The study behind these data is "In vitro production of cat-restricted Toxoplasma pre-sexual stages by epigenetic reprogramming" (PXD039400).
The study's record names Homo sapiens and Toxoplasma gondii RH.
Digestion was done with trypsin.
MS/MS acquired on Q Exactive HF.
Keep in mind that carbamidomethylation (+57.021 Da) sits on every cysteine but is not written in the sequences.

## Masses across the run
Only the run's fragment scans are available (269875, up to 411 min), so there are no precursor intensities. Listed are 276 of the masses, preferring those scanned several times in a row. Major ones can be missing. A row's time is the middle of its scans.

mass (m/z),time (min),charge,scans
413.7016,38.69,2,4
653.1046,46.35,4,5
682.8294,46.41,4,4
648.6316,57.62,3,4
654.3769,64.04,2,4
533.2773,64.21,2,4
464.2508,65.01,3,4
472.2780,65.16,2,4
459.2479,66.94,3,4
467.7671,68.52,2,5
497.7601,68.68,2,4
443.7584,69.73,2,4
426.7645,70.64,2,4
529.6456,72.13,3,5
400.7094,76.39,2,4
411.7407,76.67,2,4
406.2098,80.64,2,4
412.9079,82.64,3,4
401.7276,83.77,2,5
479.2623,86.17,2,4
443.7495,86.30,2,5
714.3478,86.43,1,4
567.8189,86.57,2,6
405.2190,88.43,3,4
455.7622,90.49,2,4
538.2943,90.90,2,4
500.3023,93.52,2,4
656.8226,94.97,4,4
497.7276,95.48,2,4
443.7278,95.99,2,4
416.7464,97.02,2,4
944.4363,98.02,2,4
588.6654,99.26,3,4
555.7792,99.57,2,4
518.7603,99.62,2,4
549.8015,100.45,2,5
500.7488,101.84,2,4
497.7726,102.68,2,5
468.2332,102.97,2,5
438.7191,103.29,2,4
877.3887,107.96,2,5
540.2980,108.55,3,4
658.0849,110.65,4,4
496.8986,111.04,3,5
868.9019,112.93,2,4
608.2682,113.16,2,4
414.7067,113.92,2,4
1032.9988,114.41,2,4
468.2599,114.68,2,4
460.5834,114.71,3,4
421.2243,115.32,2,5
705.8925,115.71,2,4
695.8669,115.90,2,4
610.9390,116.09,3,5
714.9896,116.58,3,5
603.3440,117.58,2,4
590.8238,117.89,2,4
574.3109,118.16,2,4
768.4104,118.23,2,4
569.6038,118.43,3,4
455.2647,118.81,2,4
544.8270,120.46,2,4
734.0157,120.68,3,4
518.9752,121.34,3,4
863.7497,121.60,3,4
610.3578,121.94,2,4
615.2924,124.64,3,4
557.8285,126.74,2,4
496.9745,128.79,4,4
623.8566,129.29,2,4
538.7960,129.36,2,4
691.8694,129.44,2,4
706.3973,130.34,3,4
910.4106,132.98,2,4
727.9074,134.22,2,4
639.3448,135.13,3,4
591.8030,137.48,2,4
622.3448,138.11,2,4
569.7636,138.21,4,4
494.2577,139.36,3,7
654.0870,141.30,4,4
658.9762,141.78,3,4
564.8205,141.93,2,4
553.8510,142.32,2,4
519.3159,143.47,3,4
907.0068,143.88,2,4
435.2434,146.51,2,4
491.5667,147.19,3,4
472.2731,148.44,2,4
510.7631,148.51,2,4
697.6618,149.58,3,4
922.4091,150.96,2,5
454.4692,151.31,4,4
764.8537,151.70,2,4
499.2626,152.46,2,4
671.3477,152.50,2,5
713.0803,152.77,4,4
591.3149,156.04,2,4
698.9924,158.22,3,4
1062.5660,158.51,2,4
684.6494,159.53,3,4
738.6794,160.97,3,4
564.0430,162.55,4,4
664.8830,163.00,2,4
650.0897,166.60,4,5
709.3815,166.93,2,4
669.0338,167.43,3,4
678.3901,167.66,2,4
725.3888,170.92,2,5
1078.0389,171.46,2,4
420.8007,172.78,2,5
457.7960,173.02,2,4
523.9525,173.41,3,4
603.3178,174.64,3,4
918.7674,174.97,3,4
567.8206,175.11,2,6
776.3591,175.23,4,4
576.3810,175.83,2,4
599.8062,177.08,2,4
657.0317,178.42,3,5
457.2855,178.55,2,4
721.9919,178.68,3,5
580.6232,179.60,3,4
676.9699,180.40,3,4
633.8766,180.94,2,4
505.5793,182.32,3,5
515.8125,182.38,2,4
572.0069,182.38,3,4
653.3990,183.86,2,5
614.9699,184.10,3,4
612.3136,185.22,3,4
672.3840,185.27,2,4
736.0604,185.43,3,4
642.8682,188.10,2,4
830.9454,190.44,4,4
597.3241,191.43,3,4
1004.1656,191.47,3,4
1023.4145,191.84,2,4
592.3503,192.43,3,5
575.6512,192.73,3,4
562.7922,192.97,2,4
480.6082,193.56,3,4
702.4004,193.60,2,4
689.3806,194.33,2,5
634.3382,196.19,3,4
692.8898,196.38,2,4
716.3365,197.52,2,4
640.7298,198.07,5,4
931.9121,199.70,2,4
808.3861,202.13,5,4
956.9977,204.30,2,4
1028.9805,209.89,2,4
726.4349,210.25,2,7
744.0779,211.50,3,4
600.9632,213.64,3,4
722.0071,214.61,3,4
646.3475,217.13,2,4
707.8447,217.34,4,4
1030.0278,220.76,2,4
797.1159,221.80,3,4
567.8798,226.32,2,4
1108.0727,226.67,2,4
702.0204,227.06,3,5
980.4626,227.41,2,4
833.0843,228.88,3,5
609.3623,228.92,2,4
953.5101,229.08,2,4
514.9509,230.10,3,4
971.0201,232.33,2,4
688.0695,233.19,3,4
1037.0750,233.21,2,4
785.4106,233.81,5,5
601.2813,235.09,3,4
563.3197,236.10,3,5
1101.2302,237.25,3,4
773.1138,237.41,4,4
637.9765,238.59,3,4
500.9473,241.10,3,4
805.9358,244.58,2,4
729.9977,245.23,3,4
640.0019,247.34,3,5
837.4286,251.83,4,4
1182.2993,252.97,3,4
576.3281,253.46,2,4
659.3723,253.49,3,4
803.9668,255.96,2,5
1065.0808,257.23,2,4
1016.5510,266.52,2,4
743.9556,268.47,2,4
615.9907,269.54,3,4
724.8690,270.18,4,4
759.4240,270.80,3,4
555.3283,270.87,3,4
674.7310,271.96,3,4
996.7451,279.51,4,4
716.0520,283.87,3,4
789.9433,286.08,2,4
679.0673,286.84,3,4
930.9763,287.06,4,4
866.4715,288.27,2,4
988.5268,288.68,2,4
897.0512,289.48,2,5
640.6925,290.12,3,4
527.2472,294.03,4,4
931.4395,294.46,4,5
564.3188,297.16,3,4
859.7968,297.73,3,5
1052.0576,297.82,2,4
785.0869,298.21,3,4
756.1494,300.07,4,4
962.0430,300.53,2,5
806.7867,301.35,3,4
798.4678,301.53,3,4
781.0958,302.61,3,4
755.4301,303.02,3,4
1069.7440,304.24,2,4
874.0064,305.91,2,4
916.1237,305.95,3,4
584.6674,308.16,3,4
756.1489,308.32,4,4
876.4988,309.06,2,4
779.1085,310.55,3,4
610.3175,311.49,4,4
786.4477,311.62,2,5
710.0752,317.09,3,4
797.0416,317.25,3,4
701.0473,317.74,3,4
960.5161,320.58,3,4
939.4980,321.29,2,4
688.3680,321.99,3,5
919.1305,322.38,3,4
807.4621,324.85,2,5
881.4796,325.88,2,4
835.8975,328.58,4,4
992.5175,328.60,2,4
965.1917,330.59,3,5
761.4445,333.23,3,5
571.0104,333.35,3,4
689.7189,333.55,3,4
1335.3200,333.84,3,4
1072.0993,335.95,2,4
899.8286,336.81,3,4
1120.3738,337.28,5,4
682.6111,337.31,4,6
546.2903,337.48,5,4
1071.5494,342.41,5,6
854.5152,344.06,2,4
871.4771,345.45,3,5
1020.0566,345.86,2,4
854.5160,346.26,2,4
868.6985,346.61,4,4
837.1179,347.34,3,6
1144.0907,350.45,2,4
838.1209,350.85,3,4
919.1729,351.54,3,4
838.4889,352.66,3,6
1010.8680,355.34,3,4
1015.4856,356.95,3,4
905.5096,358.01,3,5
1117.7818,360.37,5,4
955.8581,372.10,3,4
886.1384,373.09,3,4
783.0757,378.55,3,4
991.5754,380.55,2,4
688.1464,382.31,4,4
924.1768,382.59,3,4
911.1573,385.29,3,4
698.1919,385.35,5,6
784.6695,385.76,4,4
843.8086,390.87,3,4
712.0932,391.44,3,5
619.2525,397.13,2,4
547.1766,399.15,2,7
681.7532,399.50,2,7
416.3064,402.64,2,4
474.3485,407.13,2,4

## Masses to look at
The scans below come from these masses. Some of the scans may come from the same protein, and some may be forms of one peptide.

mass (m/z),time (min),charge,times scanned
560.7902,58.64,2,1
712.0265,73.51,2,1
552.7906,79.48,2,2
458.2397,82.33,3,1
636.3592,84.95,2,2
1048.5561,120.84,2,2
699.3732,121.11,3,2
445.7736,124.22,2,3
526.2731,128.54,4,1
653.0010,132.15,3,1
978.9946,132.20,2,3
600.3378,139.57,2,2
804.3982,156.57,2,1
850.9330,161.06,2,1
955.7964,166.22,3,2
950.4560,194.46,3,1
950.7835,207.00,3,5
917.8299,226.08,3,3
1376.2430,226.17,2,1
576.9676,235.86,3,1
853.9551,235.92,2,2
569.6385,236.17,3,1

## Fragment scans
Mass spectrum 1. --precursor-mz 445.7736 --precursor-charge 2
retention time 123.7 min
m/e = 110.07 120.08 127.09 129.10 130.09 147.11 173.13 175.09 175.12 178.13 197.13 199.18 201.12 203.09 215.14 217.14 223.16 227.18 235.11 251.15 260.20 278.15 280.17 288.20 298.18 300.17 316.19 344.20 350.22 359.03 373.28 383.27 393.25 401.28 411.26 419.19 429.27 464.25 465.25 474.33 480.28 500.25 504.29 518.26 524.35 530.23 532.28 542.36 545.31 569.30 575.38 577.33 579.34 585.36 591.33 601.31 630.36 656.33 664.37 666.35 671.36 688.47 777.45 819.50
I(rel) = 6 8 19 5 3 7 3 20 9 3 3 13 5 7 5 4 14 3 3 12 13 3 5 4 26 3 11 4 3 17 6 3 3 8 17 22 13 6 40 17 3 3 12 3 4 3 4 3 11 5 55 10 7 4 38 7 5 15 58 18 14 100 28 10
Call: AMLTTLLK
Certainty: confident
Protein: FUSE-binding protein 2 / KH-type splicing regulatory protein (TGRH88_055920, A0A7J6JZ78, Toxoplasma gondii)
Matched peaks: 129.10 (y1-H2O); 130.09 (y1-NH3); 147.11 (y1); 175.09 (a2); 203.09 (b2); 260.20 (y2); 298.18 (internal-LTT-H2O); 316.19 (internal-LTT); 373.28 (y3); 429.27 (internal-LTTL); 474.33 (y4); 500.25 (b5-H2O); 575.38 (y5); 688.47 (y6); 819.50 (y7)

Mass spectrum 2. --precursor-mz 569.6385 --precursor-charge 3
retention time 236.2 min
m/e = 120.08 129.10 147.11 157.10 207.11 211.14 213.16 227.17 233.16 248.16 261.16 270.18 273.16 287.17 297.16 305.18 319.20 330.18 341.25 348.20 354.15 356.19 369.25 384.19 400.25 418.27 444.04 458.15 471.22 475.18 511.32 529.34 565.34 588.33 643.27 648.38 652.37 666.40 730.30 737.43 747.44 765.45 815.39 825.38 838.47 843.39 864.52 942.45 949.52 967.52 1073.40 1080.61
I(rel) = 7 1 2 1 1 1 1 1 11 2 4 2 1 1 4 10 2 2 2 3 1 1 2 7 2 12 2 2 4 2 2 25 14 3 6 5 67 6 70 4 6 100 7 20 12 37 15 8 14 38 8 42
Call: SPAQSSGDLVLSFLGTK
Certainty: confident
Protein: FUSE-binding protein 2 / KH-type splicing regulatory protein (TGRH88_055920, A0A7J6JZ78, Toxoplasma gondii)
Matched peaks: 120.08 (F immonium); 129.10 (y1-H2O); 147.11 (y1); 157.10 (a2); 213.16 (internal-LV); 248.16 (y2); 287.17 (y3-H2O); 297.16 (internal-PAQ); 305.18 (y3); 348.20 (internal-LSF); 356.19 (a4); 384.19 (b4); 400.25 (y4-H2O); 418.27 (y4); 471.22 (b5); 565.34 (y5); 652.37 (y6); 730.30 (b8); 747.44 (y7-H2O); 765.45 (y7); 815.39 (a9); 825.38 (b9-H2O); 843.39 (b9); 864.52 (y8); 942.45 (b10)
Likely also present: FLVGVILETAHPLTAK (3+), giving 261.16 (b2); 319.20 (y3); 529.34 (y5); 666.40 (y6); 737.43 (y7); 967.52 (y9); 1080.61 (y10)

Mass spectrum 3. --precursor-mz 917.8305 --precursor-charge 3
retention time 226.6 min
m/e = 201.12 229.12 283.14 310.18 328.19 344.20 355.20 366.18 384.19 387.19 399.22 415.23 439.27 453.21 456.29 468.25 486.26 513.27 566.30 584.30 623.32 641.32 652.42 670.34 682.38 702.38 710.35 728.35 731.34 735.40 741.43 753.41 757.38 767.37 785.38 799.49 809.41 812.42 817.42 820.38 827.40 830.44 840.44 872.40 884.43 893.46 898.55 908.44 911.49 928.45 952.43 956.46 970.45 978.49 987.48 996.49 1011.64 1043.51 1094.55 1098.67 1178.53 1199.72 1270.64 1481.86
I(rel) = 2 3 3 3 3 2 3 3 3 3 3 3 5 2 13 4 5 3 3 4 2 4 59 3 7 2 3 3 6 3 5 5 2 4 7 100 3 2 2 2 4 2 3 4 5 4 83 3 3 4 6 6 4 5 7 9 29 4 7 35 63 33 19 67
Call: EVVASPVASASGAGSPGGATSLVFPVPIAR
Certainty: confident
Protein: FUSE-binding protein 2 / KH-type splicing regulatory protein (TGRH88_055920, A0A7J6JZ78, Toxoplasma gondii)
Matched peaks: 201.12 (a2); 229.12 (b2); 283.14 (internal-PGGA); 310.18 (b3-H2O); 328.19 (b3); 344.20 (internal-VFP); 355.20 (internal-VASP); 384.19 (internal-PGGAT); 399.22 (b4); 439.27 (y4-NH3); 456.29 (y4); 468.25 (b5-H2O); 486.26 (b5); 513.27 (internal-PVASAS); 652.42 (y6); 682.38 (b7); 735.40 (b8-H2O); 741.43 (y15++); 799.49 (y7); 840.44 (b9); 898.55 (y8); 911.49 (b10); 1011.64 (y9); 1098.67 (y10); 1199.72 (y11); 1270.64 (b15); 1481.86 (y15)

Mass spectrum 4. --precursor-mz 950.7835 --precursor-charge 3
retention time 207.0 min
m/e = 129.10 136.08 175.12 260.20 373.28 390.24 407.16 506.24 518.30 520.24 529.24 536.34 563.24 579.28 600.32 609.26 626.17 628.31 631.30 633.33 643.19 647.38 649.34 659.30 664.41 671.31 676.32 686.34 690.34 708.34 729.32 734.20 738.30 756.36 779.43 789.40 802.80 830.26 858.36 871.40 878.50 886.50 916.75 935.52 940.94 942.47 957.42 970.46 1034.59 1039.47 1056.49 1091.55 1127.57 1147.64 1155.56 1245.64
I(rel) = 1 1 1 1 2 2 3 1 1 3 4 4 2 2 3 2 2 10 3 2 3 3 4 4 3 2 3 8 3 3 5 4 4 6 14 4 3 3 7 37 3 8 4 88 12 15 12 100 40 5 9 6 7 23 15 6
Call: RVEEDNDVVVWAEGN[Deamidated]EM[Oxidation]IVMGATAAK
Certainty: leaning
Also possible: RVEEDNDVVVWAEGNEM[Oxidation]IVMGATAAK selected as M+1 - doubtful
Protein: FUSE-binding protein 2 / KH-type splicing regulatory protein (TGRH88_055920, A0A7J6JZ78, Toxoplasma gondii)
Matched peaks (first sequence): 129.10 (y1-H2O); 390.24 (y4); 518.30 (y6); 520.24 (b9-NH3++); 649.34 (y7); 671.31 (b11++); 858.36 (b7); 957.42 (b8); 1039.47 (b9-NH3); 1056.49 (b9); 1127.57 (a10); 1155.56 (b10)

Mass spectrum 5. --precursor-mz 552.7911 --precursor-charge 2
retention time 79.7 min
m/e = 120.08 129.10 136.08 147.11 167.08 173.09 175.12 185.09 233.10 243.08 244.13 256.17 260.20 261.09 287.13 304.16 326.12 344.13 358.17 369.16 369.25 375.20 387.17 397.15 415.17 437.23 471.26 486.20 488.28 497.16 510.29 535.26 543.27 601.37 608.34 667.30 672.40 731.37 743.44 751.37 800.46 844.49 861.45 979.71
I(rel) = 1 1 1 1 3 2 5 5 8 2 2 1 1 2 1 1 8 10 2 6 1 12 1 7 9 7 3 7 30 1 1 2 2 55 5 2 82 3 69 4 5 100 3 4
Call: EMTAALLAER
Certainty: confident
Protein: FUSE-binding protein 2 / KH-type splicing regulatory protein (TGRH88_055920, A0A7J6JZ78, Toxoplasma gondii)
Matched peaks: 173.09 (internal-TA); 175.12 (y1); 233.10 (a2); 243.08 (b2-H2O); 244.13 (internal-TAA); 256.17 (internal-AAL); 261.09 (b2); 287.13 (y2-NH3); 304.16 (y2); 344.13 (b3-H2O); 358.17 (y3-NH3); 369.25 (internal-AALL); 375.20 (y3); 415.17 (b4-H2O); 471.26 (y4-NH3); 486.20 (b5-H2O); 488.28 (y4); 601.37 (y5); 672.40 (y6); 743.44 (y7); 844.49 (y8)

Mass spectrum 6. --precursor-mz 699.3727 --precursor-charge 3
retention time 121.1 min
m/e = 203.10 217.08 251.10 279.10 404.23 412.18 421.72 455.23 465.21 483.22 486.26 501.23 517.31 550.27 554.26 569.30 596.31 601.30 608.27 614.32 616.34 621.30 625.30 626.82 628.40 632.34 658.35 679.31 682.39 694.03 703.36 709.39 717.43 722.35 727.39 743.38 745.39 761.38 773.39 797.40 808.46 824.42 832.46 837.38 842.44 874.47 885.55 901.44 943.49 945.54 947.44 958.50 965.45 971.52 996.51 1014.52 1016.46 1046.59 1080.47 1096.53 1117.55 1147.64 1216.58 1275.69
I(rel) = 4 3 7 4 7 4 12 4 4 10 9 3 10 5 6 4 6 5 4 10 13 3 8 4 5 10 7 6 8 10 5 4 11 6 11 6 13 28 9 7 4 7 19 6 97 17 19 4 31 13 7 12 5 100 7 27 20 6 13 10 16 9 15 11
Call: GGSEGLLLVQQATPENAAAAAK
Certainty: fairly confident
Protein: FUSE-binding protein 2 / KH-type splicing regulatory protein (TGRH88_055920, A0A7J6JZ78, Toxoplasma gondii)
Matched peaks: 412.18 (internal-PENA); 421.72 (y9++); 483.22 (b6-H2O); 501.23 (b6); 554.26 (internal-PENAAA); 596.31 (b7-H2O); 614.32 (b7); 616.34 (y7); 626.82 (y13-H2O++); 709.39 (b8-H2O); 727.39 (b8); 745.39 (y8); 808.46 (b9-H2O); 824.42 (y9-H2O); 842.44 (y9); 943.49 (y10); 996.51 (y11-H2O); 1014.52 (y11)
Likely also present: SEVDVATITVDQDTADM[Oxidation]LR (3+), giving 217.08 (b2); 550.27 (y4); 722.35 (y6); 837.38 (y7); 1080.47 (y9)

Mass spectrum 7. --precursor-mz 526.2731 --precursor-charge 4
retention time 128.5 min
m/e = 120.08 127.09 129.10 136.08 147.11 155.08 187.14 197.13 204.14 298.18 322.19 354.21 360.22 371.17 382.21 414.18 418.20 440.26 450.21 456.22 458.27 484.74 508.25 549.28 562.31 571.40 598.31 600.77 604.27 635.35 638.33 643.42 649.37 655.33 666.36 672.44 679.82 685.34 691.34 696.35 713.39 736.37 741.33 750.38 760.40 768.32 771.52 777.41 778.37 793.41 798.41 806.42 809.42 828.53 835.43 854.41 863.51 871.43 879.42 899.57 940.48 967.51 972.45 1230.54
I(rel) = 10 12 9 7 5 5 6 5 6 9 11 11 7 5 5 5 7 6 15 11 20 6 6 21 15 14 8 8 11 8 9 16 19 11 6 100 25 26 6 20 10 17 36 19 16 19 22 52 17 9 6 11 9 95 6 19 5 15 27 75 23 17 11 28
Call: AMLTTLLKEEGHSEAMGVGK
Certainty: fairly confident
Protein: FUSE-binding protein 2 / KH-type splicing regulatory protein (TGRH88_055920, A0A7J6JZ78, Toxoplasma gondii)
Matched peaks: 129.10 (y1-H2O); 147.11 (y1); 204.14 (y2); 360.22 (y4); 562.31 (y6); 679.82 (y13++); 691.34 (y7); 736.37 (y14++); 1230.54 (y12)

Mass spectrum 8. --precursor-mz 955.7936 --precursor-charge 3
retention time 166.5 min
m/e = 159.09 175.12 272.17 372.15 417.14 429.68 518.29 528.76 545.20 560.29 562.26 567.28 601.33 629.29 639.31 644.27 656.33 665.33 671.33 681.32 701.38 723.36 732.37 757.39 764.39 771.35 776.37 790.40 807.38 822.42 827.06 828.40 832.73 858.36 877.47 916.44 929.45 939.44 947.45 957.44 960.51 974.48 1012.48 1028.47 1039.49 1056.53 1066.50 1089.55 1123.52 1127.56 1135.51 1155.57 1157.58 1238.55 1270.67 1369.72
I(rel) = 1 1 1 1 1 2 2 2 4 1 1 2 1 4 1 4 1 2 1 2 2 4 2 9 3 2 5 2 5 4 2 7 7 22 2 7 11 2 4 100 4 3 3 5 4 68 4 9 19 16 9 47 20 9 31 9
Call: RVEEDNDVVVWAEGNEM[Oxidation]IVM[Oxidation]GATAAK
Certainty: fairly confident
Protein: FUSE-binding protein 2 / KH-type splicing regulatory protein (TGRH88_055920, A0A7J6JZ78, Toxoplasma gondii)
Matched peaks: 159.09 (W immonium); 372.15 (internal-AEGN); 429.68 (b7++); 518.29 (y6); 528.76 (b9++); 601.33 (y7-CH4SO); 629.29 (b5); 665.33 (y7); 671.33 (b11++); 764.39 (y8); 771.35 (b13++); 858.36 (b7); 877.47 (y9); 957.44 (b8); 1127.56 (a10); 1155.57 (b10); 1238.55 (b22++)

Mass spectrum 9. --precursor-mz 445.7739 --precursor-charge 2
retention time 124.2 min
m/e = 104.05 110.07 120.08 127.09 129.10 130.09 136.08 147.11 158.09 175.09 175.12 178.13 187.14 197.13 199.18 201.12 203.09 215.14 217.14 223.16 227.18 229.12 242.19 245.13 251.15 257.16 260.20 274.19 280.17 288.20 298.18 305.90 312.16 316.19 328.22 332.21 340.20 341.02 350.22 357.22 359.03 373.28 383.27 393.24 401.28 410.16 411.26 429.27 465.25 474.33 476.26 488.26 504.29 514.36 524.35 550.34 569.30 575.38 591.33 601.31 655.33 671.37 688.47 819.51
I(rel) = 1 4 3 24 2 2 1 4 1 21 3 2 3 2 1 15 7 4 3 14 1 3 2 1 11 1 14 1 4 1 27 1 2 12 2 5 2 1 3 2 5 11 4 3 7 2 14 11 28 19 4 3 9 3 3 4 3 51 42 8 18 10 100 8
Same precursor as scan 1. Recurring here: scan 1's b2, y1, y2, y3, y4, y5, y6 and y7.
Call: AMLTTLLK
Certainty: confident
Protein: FUSE-binding protein 2 / KH-type splicing regulatory protein (TGRH88_055920, A0A7J6JZ78, Toxoplasma gondii)
Matched peaks: 104.05 (M immonium); 129.10 (y1-H2O); 130.09 (y1-NH3); 147.11 (y1); 175.09 (a2); 187.14 (internal-LT-CO); 197.13 (internal-LT-H2O); 199.18 (internal-LL-CO); 203.09 (b2); 215.14 (internal-LT); 217.14 (internal-ML-CO); 227.18 (internal-LL); 242.19 (y2-H2O); 245.13 (internal-ML); 260.20 (y2); 298.18 (internal-LTT-H2O); 316.19 (internal-LTT); 328.22 (internal-TLL); 373.28 (y3); 429.27 (internal-LTTL); 474.33 (y4); 575.38 (y5); 688.47 (y6); 819.51 (y7)

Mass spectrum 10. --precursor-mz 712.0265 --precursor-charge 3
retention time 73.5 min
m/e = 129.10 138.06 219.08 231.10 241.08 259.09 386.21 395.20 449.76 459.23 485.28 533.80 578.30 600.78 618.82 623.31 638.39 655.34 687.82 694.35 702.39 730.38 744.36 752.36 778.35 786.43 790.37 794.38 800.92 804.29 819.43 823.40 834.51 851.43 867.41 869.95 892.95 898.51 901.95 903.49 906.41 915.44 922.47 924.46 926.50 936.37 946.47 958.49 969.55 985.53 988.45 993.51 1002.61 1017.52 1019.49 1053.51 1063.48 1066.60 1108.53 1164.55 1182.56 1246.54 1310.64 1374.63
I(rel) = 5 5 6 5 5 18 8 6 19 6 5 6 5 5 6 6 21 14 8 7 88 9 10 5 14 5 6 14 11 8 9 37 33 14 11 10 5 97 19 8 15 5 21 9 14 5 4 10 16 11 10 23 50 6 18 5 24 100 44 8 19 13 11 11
Call: AM[Oxidation]LTTLLKEEGHSEAM[Oxidation]GVGK
Certainty: fairly confident
Protein: FUSE-binding protein 2 / KH-type splicing regulatory protein (TGRH88_055920, A0A7J6JZ78, Toxoplasma gondii)
Matched peaks: 129.10 (y1-H2O); 219.08 (b2); 578.30 (y6); 687.82 (y13++); 744.36 (y14++); 794.38 (y8); 819.43 (y16-CH4SO++); 851.43 (y16++); 869.95 (y17-CH4SO++); 892.95 (y17-H2O++); 901.95 (y17++); 924.46 (y10-CH4SO); 926.50 (y18-CH4SO++); 958.49 (y18++); 988.45 (y10); 1246.54 (y12); 1310.64 (y13-CH4SO); 1374.63 (y13)
Likely also present: DAKDAVAELDGYR (2+), giving 395.20 (y3); 623.31 (y5); 752.36 (y6); 922.47 (y8); 993.51 (y9); 1108.53 (y10)

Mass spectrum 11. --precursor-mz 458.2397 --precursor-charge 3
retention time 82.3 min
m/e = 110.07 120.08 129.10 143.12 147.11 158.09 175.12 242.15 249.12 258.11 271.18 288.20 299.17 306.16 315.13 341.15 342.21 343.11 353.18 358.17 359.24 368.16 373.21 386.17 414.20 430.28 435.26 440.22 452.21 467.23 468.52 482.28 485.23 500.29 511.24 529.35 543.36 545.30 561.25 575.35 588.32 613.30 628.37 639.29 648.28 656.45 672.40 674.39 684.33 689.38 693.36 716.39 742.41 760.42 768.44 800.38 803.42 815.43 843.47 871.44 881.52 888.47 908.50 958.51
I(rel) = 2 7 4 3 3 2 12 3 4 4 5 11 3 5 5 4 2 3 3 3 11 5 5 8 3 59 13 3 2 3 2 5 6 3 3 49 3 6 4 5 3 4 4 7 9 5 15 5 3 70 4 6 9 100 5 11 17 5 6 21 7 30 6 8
Call: GGEAAVQACVAALR
Certainty: confident
Protein: FUSE-binding protein 2 / KH-type splicing regulatory protein (TGRH88_055920, A0A7J6JZ78, Toxoplasma gondii)
Matched peaks: 158.09 (y1-NH3); 175.12 (y1); 242.15 (internal-AAV); 271.18 (y2-NH3); 288.20 (y2); 299.17 (internal-AVQ); 315.13 (b4); 342.21 (y3-NH3); 358.17 (a5); 359.24 (y3); 368.16 (b5-H2O); 386.17 (b5); 430.28 (y4); 467.23 (b6-H2O); 485.23 (b6); 529.35 (y5); 613.30 (b7); 684.33 (b8); 689.38 (y6); 760.42 (y7); 871.44 (y8-NH3); 888.47 (y8)

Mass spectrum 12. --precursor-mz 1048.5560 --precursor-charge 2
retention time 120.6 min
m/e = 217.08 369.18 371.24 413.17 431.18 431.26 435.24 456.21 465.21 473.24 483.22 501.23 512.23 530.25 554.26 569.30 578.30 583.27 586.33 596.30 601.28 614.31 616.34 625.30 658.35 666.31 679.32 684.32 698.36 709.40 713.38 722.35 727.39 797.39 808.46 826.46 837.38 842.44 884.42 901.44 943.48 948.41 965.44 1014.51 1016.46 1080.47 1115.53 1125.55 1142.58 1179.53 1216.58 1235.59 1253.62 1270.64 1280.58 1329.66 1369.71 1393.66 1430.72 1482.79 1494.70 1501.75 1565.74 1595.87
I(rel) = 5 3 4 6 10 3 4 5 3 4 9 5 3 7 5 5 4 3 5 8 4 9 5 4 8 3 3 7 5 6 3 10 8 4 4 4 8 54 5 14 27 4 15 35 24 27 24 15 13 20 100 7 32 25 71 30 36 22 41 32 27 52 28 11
The same neutral mass as scan 6, at another charge. The peaks in common include scan 6's b6, b7, b8, y7, y9, y10 and y11.
Call: GGSEGLLLVQQATPENAAAAAK
Certainty: fairly confident
Protein: FUSE-binding protein 2 / KH-type splicing regulatory protein (TGRH88_055920, A0A7J6JZ78, Toxoplasma gondii)
Matched peaks: 431.26 (y5); 473.24 (a6); 483.22 (b6-H2O); 501.23 (b6); 554.26 (internal-PENAAA); 596.30 (b7-H2O); 614.31 (b7); 616.34 (y7); 709.40 (b8-H2O); 727.39 (b8); 808.46 (b9-H2O); 826.46 (b9); 842.44 (y9); 943.48 (y10); 1014.51 (y11); 1125.55 (y12-NH3); 1142.58 (y12); 1253.62 (y13-NH3); 1270.64 (y13); 1369.71 (y14); 1482.79 (y15); 1595.87 (y16)
Likely also present: SEVDVATITVDQDTADM[Oxidation]LR (2+), giving 217.08 (b2); 431.18 (b4); 435.24 (y3); 530.25 (b5); 601.28 (b6); 722.35 (y6); 837.38 (y7); 965.44 (y8); 1080.47 (y9); 1179.53 (y10); 1280.58 (y11); 1393.66 (y12); 1494.70 (y13); 1565.74 (y14)

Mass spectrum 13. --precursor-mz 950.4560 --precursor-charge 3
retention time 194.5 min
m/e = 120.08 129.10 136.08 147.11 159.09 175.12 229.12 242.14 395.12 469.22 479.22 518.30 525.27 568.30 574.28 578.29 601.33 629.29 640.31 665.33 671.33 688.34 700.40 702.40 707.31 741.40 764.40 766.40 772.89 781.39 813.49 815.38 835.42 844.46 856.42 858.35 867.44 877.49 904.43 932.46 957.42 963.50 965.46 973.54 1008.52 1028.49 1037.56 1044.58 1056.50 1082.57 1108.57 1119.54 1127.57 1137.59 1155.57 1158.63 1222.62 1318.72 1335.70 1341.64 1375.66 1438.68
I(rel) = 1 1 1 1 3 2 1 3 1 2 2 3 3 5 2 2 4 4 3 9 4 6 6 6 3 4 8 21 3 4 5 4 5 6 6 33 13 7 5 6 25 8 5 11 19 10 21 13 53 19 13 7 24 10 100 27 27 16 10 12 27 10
Compared with scan 8, the neutral mass is about 16.01 Da lighter. Shared peaks include scan 8's b7, b8, b10, b11++, y6, y7, y8 and y9.
Call: RVEEDNDVVVWAEGNEMIVM[Oxidation]GATAAK
Certainty: fairly confident
Protein: FUSE-binding protein 2 / KH-type splicing regulatory protein (TGRH88_055920, A0A7J6JZ78, Toxoplasma gondii)
Matched peaks: 120.08 (b2-NH3++); 129.10 (y1-H2O); 147.11 (y1); 159.09 (W immonium); 229.12 (internal-VE); 479.22 (b8++); 518.30 (y6); 601.33 (y7-CH4SO); 629.29 (b5); 665.33 (y7); 671.33 (b11++); 700.40 (y8-CH4SO); 764.40 (y8); 813.49 (y9-CH4SO); 858.35 (b7); 877.49 (y9); 957.42 (b8); 1008.52 (y10); 1056.50 (b9); 1127.57 (a10); 1155.57 (b10); 1341.64 (b11)

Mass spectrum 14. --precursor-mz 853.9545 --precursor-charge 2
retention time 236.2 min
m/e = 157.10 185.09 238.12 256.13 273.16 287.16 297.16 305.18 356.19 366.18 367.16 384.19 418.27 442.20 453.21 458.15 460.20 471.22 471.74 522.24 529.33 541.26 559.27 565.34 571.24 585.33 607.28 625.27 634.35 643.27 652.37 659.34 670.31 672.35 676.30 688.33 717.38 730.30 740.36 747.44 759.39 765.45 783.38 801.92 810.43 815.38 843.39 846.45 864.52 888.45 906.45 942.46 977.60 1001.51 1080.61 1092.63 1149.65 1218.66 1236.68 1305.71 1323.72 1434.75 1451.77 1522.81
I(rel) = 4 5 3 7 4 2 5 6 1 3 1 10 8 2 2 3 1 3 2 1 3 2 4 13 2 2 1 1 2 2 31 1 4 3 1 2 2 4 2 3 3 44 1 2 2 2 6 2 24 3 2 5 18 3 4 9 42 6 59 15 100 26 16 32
Same neutral mass as scan 2, in a different charge state and at about the same time. Shared peaks include scan 2's b9, b10, y3, y4, y5, y6, y7 and y8.
Call: SPAQSSGDLVLSFLGTK
Certainty: confident
Protein: FUSE-binding protein 2 / KH-type splicing regulatory protein (TGRH88_055920, A0A7J6JZ78, Toxoplasma gondii)
Matched peaks: 157.10 (a2); 185.09 (b2); 238.12 (b3-H2O); 256.13 (b3); 297.16 (internal-PAQ); 305.18 (y3); 356.19 (a4); 366.18 (b4-H2O); 367.16 (b4-NH3); 384.19 (b4); 418.27 (y4); 453.21 (b5-H2O); 471.22 (b5); 565.34 (y5); 634.35 (y6-H2O); 652.37 (y6); 717.38 (y14-H2O++); 730.30 (b8); 747.44 (y7-H2O); 765.45 (y7); 801.92 (y16-NH3++); 810.43 (y16++); 843.39 (b9); 864.52 (y8); 942.46 (b10); 977.60 (y9); 1092.63 (y10); 1149.65 (y11); 1236.68 (y12); 1305.71 (y13-H2O); 1323.72 (y13); 1434.75 (y14-NH3); 1451.77 (y14); 1522.81 (y15)

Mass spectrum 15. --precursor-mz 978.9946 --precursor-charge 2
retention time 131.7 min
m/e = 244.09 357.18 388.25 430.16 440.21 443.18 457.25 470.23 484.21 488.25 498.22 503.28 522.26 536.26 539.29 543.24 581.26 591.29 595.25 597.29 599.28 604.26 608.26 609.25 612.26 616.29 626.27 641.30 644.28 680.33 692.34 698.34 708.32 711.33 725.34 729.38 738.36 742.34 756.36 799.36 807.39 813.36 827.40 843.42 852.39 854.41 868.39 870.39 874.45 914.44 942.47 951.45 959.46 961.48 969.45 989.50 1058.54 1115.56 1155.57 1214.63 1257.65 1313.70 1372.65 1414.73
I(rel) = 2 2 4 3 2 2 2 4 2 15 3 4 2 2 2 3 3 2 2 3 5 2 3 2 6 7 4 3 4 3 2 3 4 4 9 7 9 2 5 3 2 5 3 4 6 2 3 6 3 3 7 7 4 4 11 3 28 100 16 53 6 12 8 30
Call: GENELTVVGPSEEIDAAVK
Certainty: confident
Protein: FUSE-binding protein 2 / KH-type splicing regulatory protein (TGRH88_055920, A0A7J6JZ78, Toxoplasma gondii)
Matched peaks: 244.09 (internal-EN); 357.18 (internal-NEL); 388.25 (y4); 430.16 (b4); 443.18 (internal-PSEE); 503.28 (y5); 543.24 (b5); 616.29 (a6); 626.27 (b6-H2O); 644.28 (b6); 725.34 (b7-H2O); 874.45 (y8); 961.48 (y9); 1058.54 (y10); 1115.56 (y11); 1214.63 (y12); 1313.70 (y13); 1414.73 (y14)

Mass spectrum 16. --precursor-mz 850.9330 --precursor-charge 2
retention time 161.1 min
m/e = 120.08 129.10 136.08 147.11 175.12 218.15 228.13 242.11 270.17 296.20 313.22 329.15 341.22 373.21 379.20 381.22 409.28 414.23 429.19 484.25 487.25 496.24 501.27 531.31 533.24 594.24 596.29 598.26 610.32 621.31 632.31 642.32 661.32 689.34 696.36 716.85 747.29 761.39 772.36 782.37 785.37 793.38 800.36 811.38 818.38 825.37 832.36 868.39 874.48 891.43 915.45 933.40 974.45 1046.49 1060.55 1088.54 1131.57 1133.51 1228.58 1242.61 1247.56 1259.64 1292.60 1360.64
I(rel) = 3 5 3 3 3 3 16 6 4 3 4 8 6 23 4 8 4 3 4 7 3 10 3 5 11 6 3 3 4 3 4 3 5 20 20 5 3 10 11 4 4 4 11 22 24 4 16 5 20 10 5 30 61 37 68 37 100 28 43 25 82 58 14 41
Call: GVALLNSLDEGMQPEK
Certainty: confident
Protein: FUSE-binding protein 2 / KH-type splicing regulatory protein (TGRH88_055920, A0A7J6JZ78, Toxoplasma gondii)
Matched peaks: 129.10 (a2); 147.11 (y1); 228.13 (b3); 313.22 (a4); 341.22 (b4); 373.21 (y3); 484.25 (y4-NH3); 501.27 (y4); 632.31 (y5); 689.34 (y6); 800.36 (y7-H2O); 818.38 (y7); 933.40 (y8); 1046.49 (y9); 1133.51 (y10); 1247.56 (y11); 1360.64 (y12)
Likely also present: TTGFGM[Oxidation]IYDSLDYAK (2+), giving 381.22 (y3); 496.24 (y4); 696.36 (y6); 974.45 (y8)

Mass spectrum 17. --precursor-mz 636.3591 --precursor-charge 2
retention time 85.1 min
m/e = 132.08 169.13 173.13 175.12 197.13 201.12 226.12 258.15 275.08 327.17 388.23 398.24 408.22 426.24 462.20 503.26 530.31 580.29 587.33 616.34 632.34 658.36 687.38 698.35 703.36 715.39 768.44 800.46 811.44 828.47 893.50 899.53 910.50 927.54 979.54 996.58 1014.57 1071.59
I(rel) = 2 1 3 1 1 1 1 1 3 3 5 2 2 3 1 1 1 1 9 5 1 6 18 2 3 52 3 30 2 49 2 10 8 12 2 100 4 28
Call: SIGSVIGAGGANLR
Certainty: confident
Protein: FUSE-binding protein 2 / KH-type splicing regulatory protein (TGRH88_055920, A0A7J6JZ78, Toxoplasma gondii)
Matched peaks: 173.13 (a2); 175.12 (y1); 201.12 (b2); 258.15 (b3); 327.17 (b4-H2O); 426.24 (b5-H2O); 530.31 (y5); 587.33 (y6); 658.36 (y7); 698.35 (y8-NH3); 715.39 (y8); 811.44 (y9-NH3); 828.47 (y9); 910.50 (y10-NH3); 927.54 (y10); 1014.57 (y11); 1071.59 (y12)

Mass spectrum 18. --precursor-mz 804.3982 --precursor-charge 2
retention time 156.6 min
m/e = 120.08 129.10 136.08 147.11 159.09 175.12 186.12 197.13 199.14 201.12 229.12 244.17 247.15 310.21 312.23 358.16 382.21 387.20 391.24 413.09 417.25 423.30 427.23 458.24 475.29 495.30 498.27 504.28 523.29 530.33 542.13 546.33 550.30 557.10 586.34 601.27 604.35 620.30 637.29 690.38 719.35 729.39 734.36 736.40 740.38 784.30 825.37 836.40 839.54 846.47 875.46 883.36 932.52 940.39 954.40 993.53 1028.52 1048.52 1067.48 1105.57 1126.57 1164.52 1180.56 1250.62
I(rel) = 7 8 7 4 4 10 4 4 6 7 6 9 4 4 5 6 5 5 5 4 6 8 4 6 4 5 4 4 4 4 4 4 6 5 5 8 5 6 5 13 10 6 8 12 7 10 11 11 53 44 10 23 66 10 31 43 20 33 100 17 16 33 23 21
Call: DLEEQFGVSVSIER
Certainty: confident
Protein: FUSE-binding protein 2 / KH-type splicing regulatory protein (TGRH88_055920, A0A7J6JZ78, Toxoplasma gondii)
Matched peaks: 120.08 (F immonium); 175.12 (y1); 201.12 (a2); 229.12 (b2); 358.16 (b3); 417.25 (y3); 504.28 (y4); 690.38 (y6); 846.47 (y8); 993.53 (y9); 1250.62 (y11)

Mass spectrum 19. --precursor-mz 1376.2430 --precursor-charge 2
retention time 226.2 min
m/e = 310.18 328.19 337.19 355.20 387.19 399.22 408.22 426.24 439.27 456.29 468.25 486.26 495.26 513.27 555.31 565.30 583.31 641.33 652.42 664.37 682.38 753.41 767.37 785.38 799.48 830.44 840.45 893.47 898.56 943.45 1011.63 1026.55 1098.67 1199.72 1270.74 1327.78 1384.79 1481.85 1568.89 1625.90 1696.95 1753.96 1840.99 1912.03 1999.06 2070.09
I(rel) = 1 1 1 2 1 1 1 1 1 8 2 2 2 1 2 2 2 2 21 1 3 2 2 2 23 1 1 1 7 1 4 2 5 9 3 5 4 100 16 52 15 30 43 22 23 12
Same neutral mass as scan 3, at another charge and at about the same time. Recurring here: scan 3's y4, y6, y7, y8, y9, y10, y11 and y15.
Call: EVVASPVASASGAGSPGGATSLVFPVPIAR
Certainty: confident
Protein: FUSE-binding protein 2 / KH-type splicing regulatory protein (TGRH88_055920, A0A7J6JZ78, Toxoplasma gondii)
Matched peaks: 310.18 (b3-H2O); 328.19 (b3); 355.20 (internal-VASP); 399.22 (b4); 426.24 (internal-PVASA); 439.27 (y4-NH3); 456.29 (y4); 468.25 (b5-H2O); 486.26 (b5); 513.27 (internal-PVASAS); 565.30 (b6-H2O); 583.31 (b6); 652.42 (y6); 664.37 (b7-H2O); 682.38 (b7); 753.41 (b8); 799.48 (y7); 840.45 (b9); 893.47 (b10-H2O); 898.56 (y8); 1011.63 (y9); 1026.55 (y23-H2O++); 1098.67 (y10); 1199.72 (y11); 1270.74 (y12); 1327.78 (y13); 1384.79 (y14); 1481.85 (y15); 1568.89 (y16); 1625.90 (y17); 1696.95 (y18); 1753.96 (y19); 1840.99 (y20); 1912.03 (y21); 1999.06 (y22); 2070.09 (y23)

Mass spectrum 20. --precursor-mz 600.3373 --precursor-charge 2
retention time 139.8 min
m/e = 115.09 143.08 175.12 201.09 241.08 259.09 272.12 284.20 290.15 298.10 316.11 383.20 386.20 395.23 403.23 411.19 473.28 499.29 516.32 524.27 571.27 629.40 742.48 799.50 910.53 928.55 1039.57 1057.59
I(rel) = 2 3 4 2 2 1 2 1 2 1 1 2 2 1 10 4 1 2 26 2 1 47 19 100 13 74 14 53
Call: AAEEGLLLLDR
Certainty: confident
Protein: FUSE-binding protein 2 / KH-type splicing regulatory protein (TGRH88_055920, A0A7J6JZ78, Toxoplasma gondii)
Matched peaks: 115.09 (a2); 143.08 (b2); 175.12 (y1); 201.09 (internal-AE); 241.08 (internal-EE-H2O); 259.09 (internal-EE); 272.12 (b3); 284.20 (internal-GLL); 290.15 (y2); 298.10 (internal-EEG-H2O); 316.11 (internal-EEG); 386.20 (y3-NH3); 403.23 (y3); 499.29 (y4-NH3); 516.32 (y4); 571.27 (b6); 629.40 (y5); 742.48 (y6); 799.50 (y7); 910.53 (b9); 928.55 (y8); 1039.57 (y9-H2O); 1057.59 (y9)

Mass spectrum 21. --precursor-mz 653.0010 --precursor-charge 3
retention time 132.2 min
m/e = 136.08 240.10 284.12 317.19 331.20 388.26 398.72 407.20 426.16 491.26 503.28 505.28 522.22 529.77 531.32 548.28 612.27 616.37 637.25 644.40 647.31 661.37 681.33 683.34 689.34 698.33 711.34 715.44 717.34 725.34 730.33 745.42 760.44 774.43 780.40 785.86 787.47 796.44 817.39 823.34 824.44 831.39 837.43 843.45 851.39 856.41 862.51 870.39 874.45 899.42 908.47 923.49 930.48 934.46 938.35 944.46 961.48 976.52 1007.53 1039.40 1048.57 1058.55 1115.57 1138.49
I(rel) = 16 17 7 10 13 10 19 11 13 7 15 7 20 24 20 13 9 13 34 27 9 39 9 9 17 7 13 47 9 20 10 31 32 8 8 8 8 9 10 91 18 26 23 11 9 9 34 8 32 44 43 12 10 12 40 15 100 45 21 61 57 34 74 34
The same neutral mass as scan 15, in a different charge state and at about the same time. The peaks in common include that scan's y4, y5, y8, y9, y10 and y11.
Call: GENELTVVGPSEEIDAAVK
Certainty: fairly confident
Protein: FUSE-binding protein 2 / KH-type splicing regulatory protein (TGRH88_055920, A0A7J6JZ78, Toxoplasma gondii)
Matched peaks: 388.26 (y4); 503.28 (y5); 529.77 (y10++); 616.37 (y6); 725.34 (b7-H2O); 745.42 (y7); 874.45 (y8); 944.46 (y9-NH3); 961.48 (y9); 1058.55 (y10); 1115.57 (y11)
Likely also present: EQADFALEALAK (2+), giving 531.32 (y5); 715.44 (y7); 862.51 (y8); 1048.57 (y10)

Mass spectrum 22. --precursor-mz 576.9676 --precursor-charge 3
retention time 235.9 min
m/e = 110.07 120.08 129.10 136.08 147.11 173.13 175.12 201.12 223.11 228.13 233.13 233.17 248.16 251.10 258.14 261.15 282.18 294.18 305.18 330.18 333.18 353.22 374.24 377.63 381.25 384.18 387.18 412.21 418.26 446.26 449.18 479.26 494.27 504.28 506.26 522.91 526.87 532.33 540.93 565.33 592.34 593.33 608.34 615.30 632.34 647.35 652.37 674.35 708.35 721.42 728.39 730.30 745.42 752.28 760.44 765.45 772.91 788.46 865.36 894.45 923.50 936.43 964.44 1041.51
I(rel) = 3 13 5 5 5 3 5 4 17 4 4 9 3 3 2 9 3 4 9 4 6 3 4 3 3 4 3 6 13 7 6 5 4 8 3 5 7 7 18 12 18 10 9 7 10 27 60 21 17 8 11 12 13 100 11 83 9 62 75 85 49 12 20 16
Compared with scan 14, this peptide measures about 21.99 Da heavier. Recurring here: that scan's b4, y3, y4, y5, y6 and y7. Shifted by that mass: that scan's b8 to 752.28, b9 to 865.36, b10 to 964.44.
Call: SPAQSSGDLVLSFLGTK with a sodium ion in place of a proton (+21.982 Da); the site is not settled
Certainty: fairly confident
Protein: FUSE-binding protein 2 / KH-type splicing regulatory protein (TGRH88_055920, A0A7J6JZ78, Toxoplasma gondii)
Matched peaks: 120.08 (F immonium); 129.10 (y1-H2O); 147.11 (y1); 201.12 (y4-NH3++); 228.13 (a3); 248.16 (y2); 305.18 (y3); 384.18 (b4); 418.26 (y4); 565.33 (y5); 652.37 (y6); 752.28 (b8); 765.45 (y7); 772.91 (y15++); 865.36 (b9); 964.44 (b10)

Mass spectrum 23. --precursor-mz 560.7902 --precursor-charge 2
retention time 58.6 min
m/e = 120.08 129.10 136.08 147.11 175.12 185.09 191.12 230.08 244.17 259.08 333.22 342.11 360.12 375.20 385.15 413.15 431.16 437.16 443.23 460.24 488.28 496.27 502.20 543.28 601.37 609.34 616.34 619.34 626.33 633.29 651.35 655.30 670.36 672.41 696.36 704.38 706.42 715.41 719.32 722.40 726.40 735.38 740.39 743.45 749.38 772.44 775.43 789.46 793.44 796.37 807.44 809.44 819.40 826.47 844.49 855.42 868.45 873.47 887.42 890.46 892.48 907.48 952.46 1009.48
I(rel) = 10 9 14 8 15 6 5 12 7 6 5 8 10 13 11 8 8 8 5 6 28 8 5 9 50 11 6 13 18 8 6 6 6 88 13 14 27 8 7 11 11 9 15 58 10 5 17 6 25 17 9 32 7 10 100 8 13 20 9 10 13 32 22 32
Relative to scan 5, this peptide measures about 16.00 Da heavier. The peaks in common include that scan's y1, y3, y4, y5, y6, y7 and y8.
Call: EM[Oxidation]TAALLAER
Certainty: confident
Protein: FUSE-binding protein 2 / KH-type splicing regulatory protein (TGRH88_055920, A0A7J6JZ78, Toxoplasma gondii)
Matched peaks: 175.12 (y1); 259.08 (b2-H2O); 360.12 (b3-H2O); 375.20 (y3); 431.16 (b4-H2O); 488.28 (y4); 496.27 (y9++); 502.20 (b5-H2O); 601.37 (y5); 633.29 (b6); 672.41 (y6); 743.45 (y7); 826.47 (y8-H2O); 844.49 (y8)

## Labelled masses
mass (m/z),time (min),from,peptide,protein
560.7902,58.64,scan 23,EM[Oxidation]TAALLAER,FUSE-binding protein 2 / KH-type splicing regulatory protein (A0A7J6JZ78)
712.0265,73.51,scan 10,AM[Oxidation]LTTLLKEEGHSEAM[Oxidation]GVGK,FUSE-binding protein 2 / KH-type splicing regulatory protein (A0A7J6JZ78)
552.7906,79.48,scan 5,EMTAALLAER,FUSE-binding protein 2 / KH-type splicing regulatory protein (A0A7J6JZ78)
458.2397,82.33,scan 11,GGEAAVQACVAALR,FUSE-binding protein 2 / KH-type splicing regulatory protein (A0A7J6JZ78)
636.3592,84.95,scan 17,SIGSVIGAGGANLR,FUSE-binding protein 2 / KH-type splicing regulatory protein (A0A7J6JZ78)
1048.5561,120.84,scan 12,GGSEGLLLVQQATPENAAAAAK,FUSE-binding protein 2 / KH-type splicing regulatory protein (A0A7J6JZ78)
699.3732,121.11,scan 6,GGSEGLLLVQQATPENAAAAAK,FUSE-binding protein 2 / KH-type splicing regulatory protein (A0A7J6JZ78)
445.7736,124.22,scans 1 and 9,AMLTTLLK,FUSE-binding protein 2 / KH-type splicing regulatory protein (A0A7J6JZ78)
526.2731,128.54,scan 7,AMLTTLLKEEGHSEAMGVGK,FUSE-binding protein 2 / KH-type splicing regulatory protein (A0A7J6JZ78)
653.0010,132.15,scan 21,GENELTVVGPSEEIDAAVK,FUSE-binding protein 2 / KH-type splicing regulatory protein (A0A7J6JZ78)
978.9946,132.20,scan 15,GENELTVVGPSEEIDAAVK,FUSE-binding protein 2 / KH-type splicing regulatory protein (A0A7J6JZ78)
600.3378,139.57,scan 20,AAEEGLLLLDR,FUSE-binding protein 2 / KH-type splicing regulatory protein (A0A7J6JZ78)
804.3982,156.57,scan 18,DLEEQFGVSVSIER,FUSE-binding protein 2 / KH-type splicing regulatory protein (A0A7J6JZ78)
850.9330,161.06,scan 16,GVALLNSLDEGMQPEK,FUSE-binding protein 2 / KH-type splicing regulatory protein (A0A7J6JZ78)
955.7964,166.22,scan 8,RVEEDNDVVVWAEGNEM[Oxidation]IVM[Oxidation]GATAAK,FUSE-binding protein 2 / KH-type splicing regulatory protein (A0A7J6JZ78)
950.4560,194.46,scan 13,RVEEDNDVVVWAEGNEMIVM[Oxidation]GATAAK,FUSE-binding protein 2 / KH-type splicing regulatory protein (A0A7J6JZ78)
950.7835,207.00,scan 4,RVEEDNDVVVWAEGN[Deamidated]EM[Oxidation]IVMGATAAK (uncertain),FUSE-binding protein 2 / KH-type splicing regulatory protein (A0A7J6JZ78)
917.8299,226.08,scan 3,EVVASPVASASGAGSPGGATSLVFPVPIAR,FUSE-binding protein 2 / KH-type splicing regulatory protein (A0A7J6JZ78)
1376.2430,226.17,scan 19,EVVASPVASASGAGSPGGATSLVFPVPIAR,FUSE-binding protein 2 / KH-type splicing regulatory protein (A0A7J6JZ78)
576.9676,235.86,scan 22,SPAQSSGDLVLSFLGTK with a sodium ion in place of a proton (+21.982 Da) (unlocalised),FUSE-binding protein 2 / KH-type splicing regulatory protein (A0A7J6JZ78)
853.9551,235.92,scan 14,SPAQSSGDLVLSFLGTK,FUSE-binding protein 2 / KH-type splicing regulatory protein (A0A7J6JZ78)
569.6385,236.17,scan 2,SPAQSSGDLVLSFLGTK,FUSE-binding protein 2 / KH-type splicing regulatory protein (A0A7J6JZ78)

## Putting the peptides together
- Scans 1, 2, 3, 4, 5, 6, 7, 8, 9, 10, 11, 12, 13, 14, 15, 16, 17, 18, 19, 20, 21, 22 and 23: 13 peptides of FUSE-binding protein 2 / KH-type splicing regulatory protein (TGRH88_055920, A0A7J6JZ78, Toxoplasma gondii). These scans cover residues 379-394, 406-445, 455-484, 511-532, 579-608, 644-660, 668-697, 703-716 and 725-738 of its 941 residues.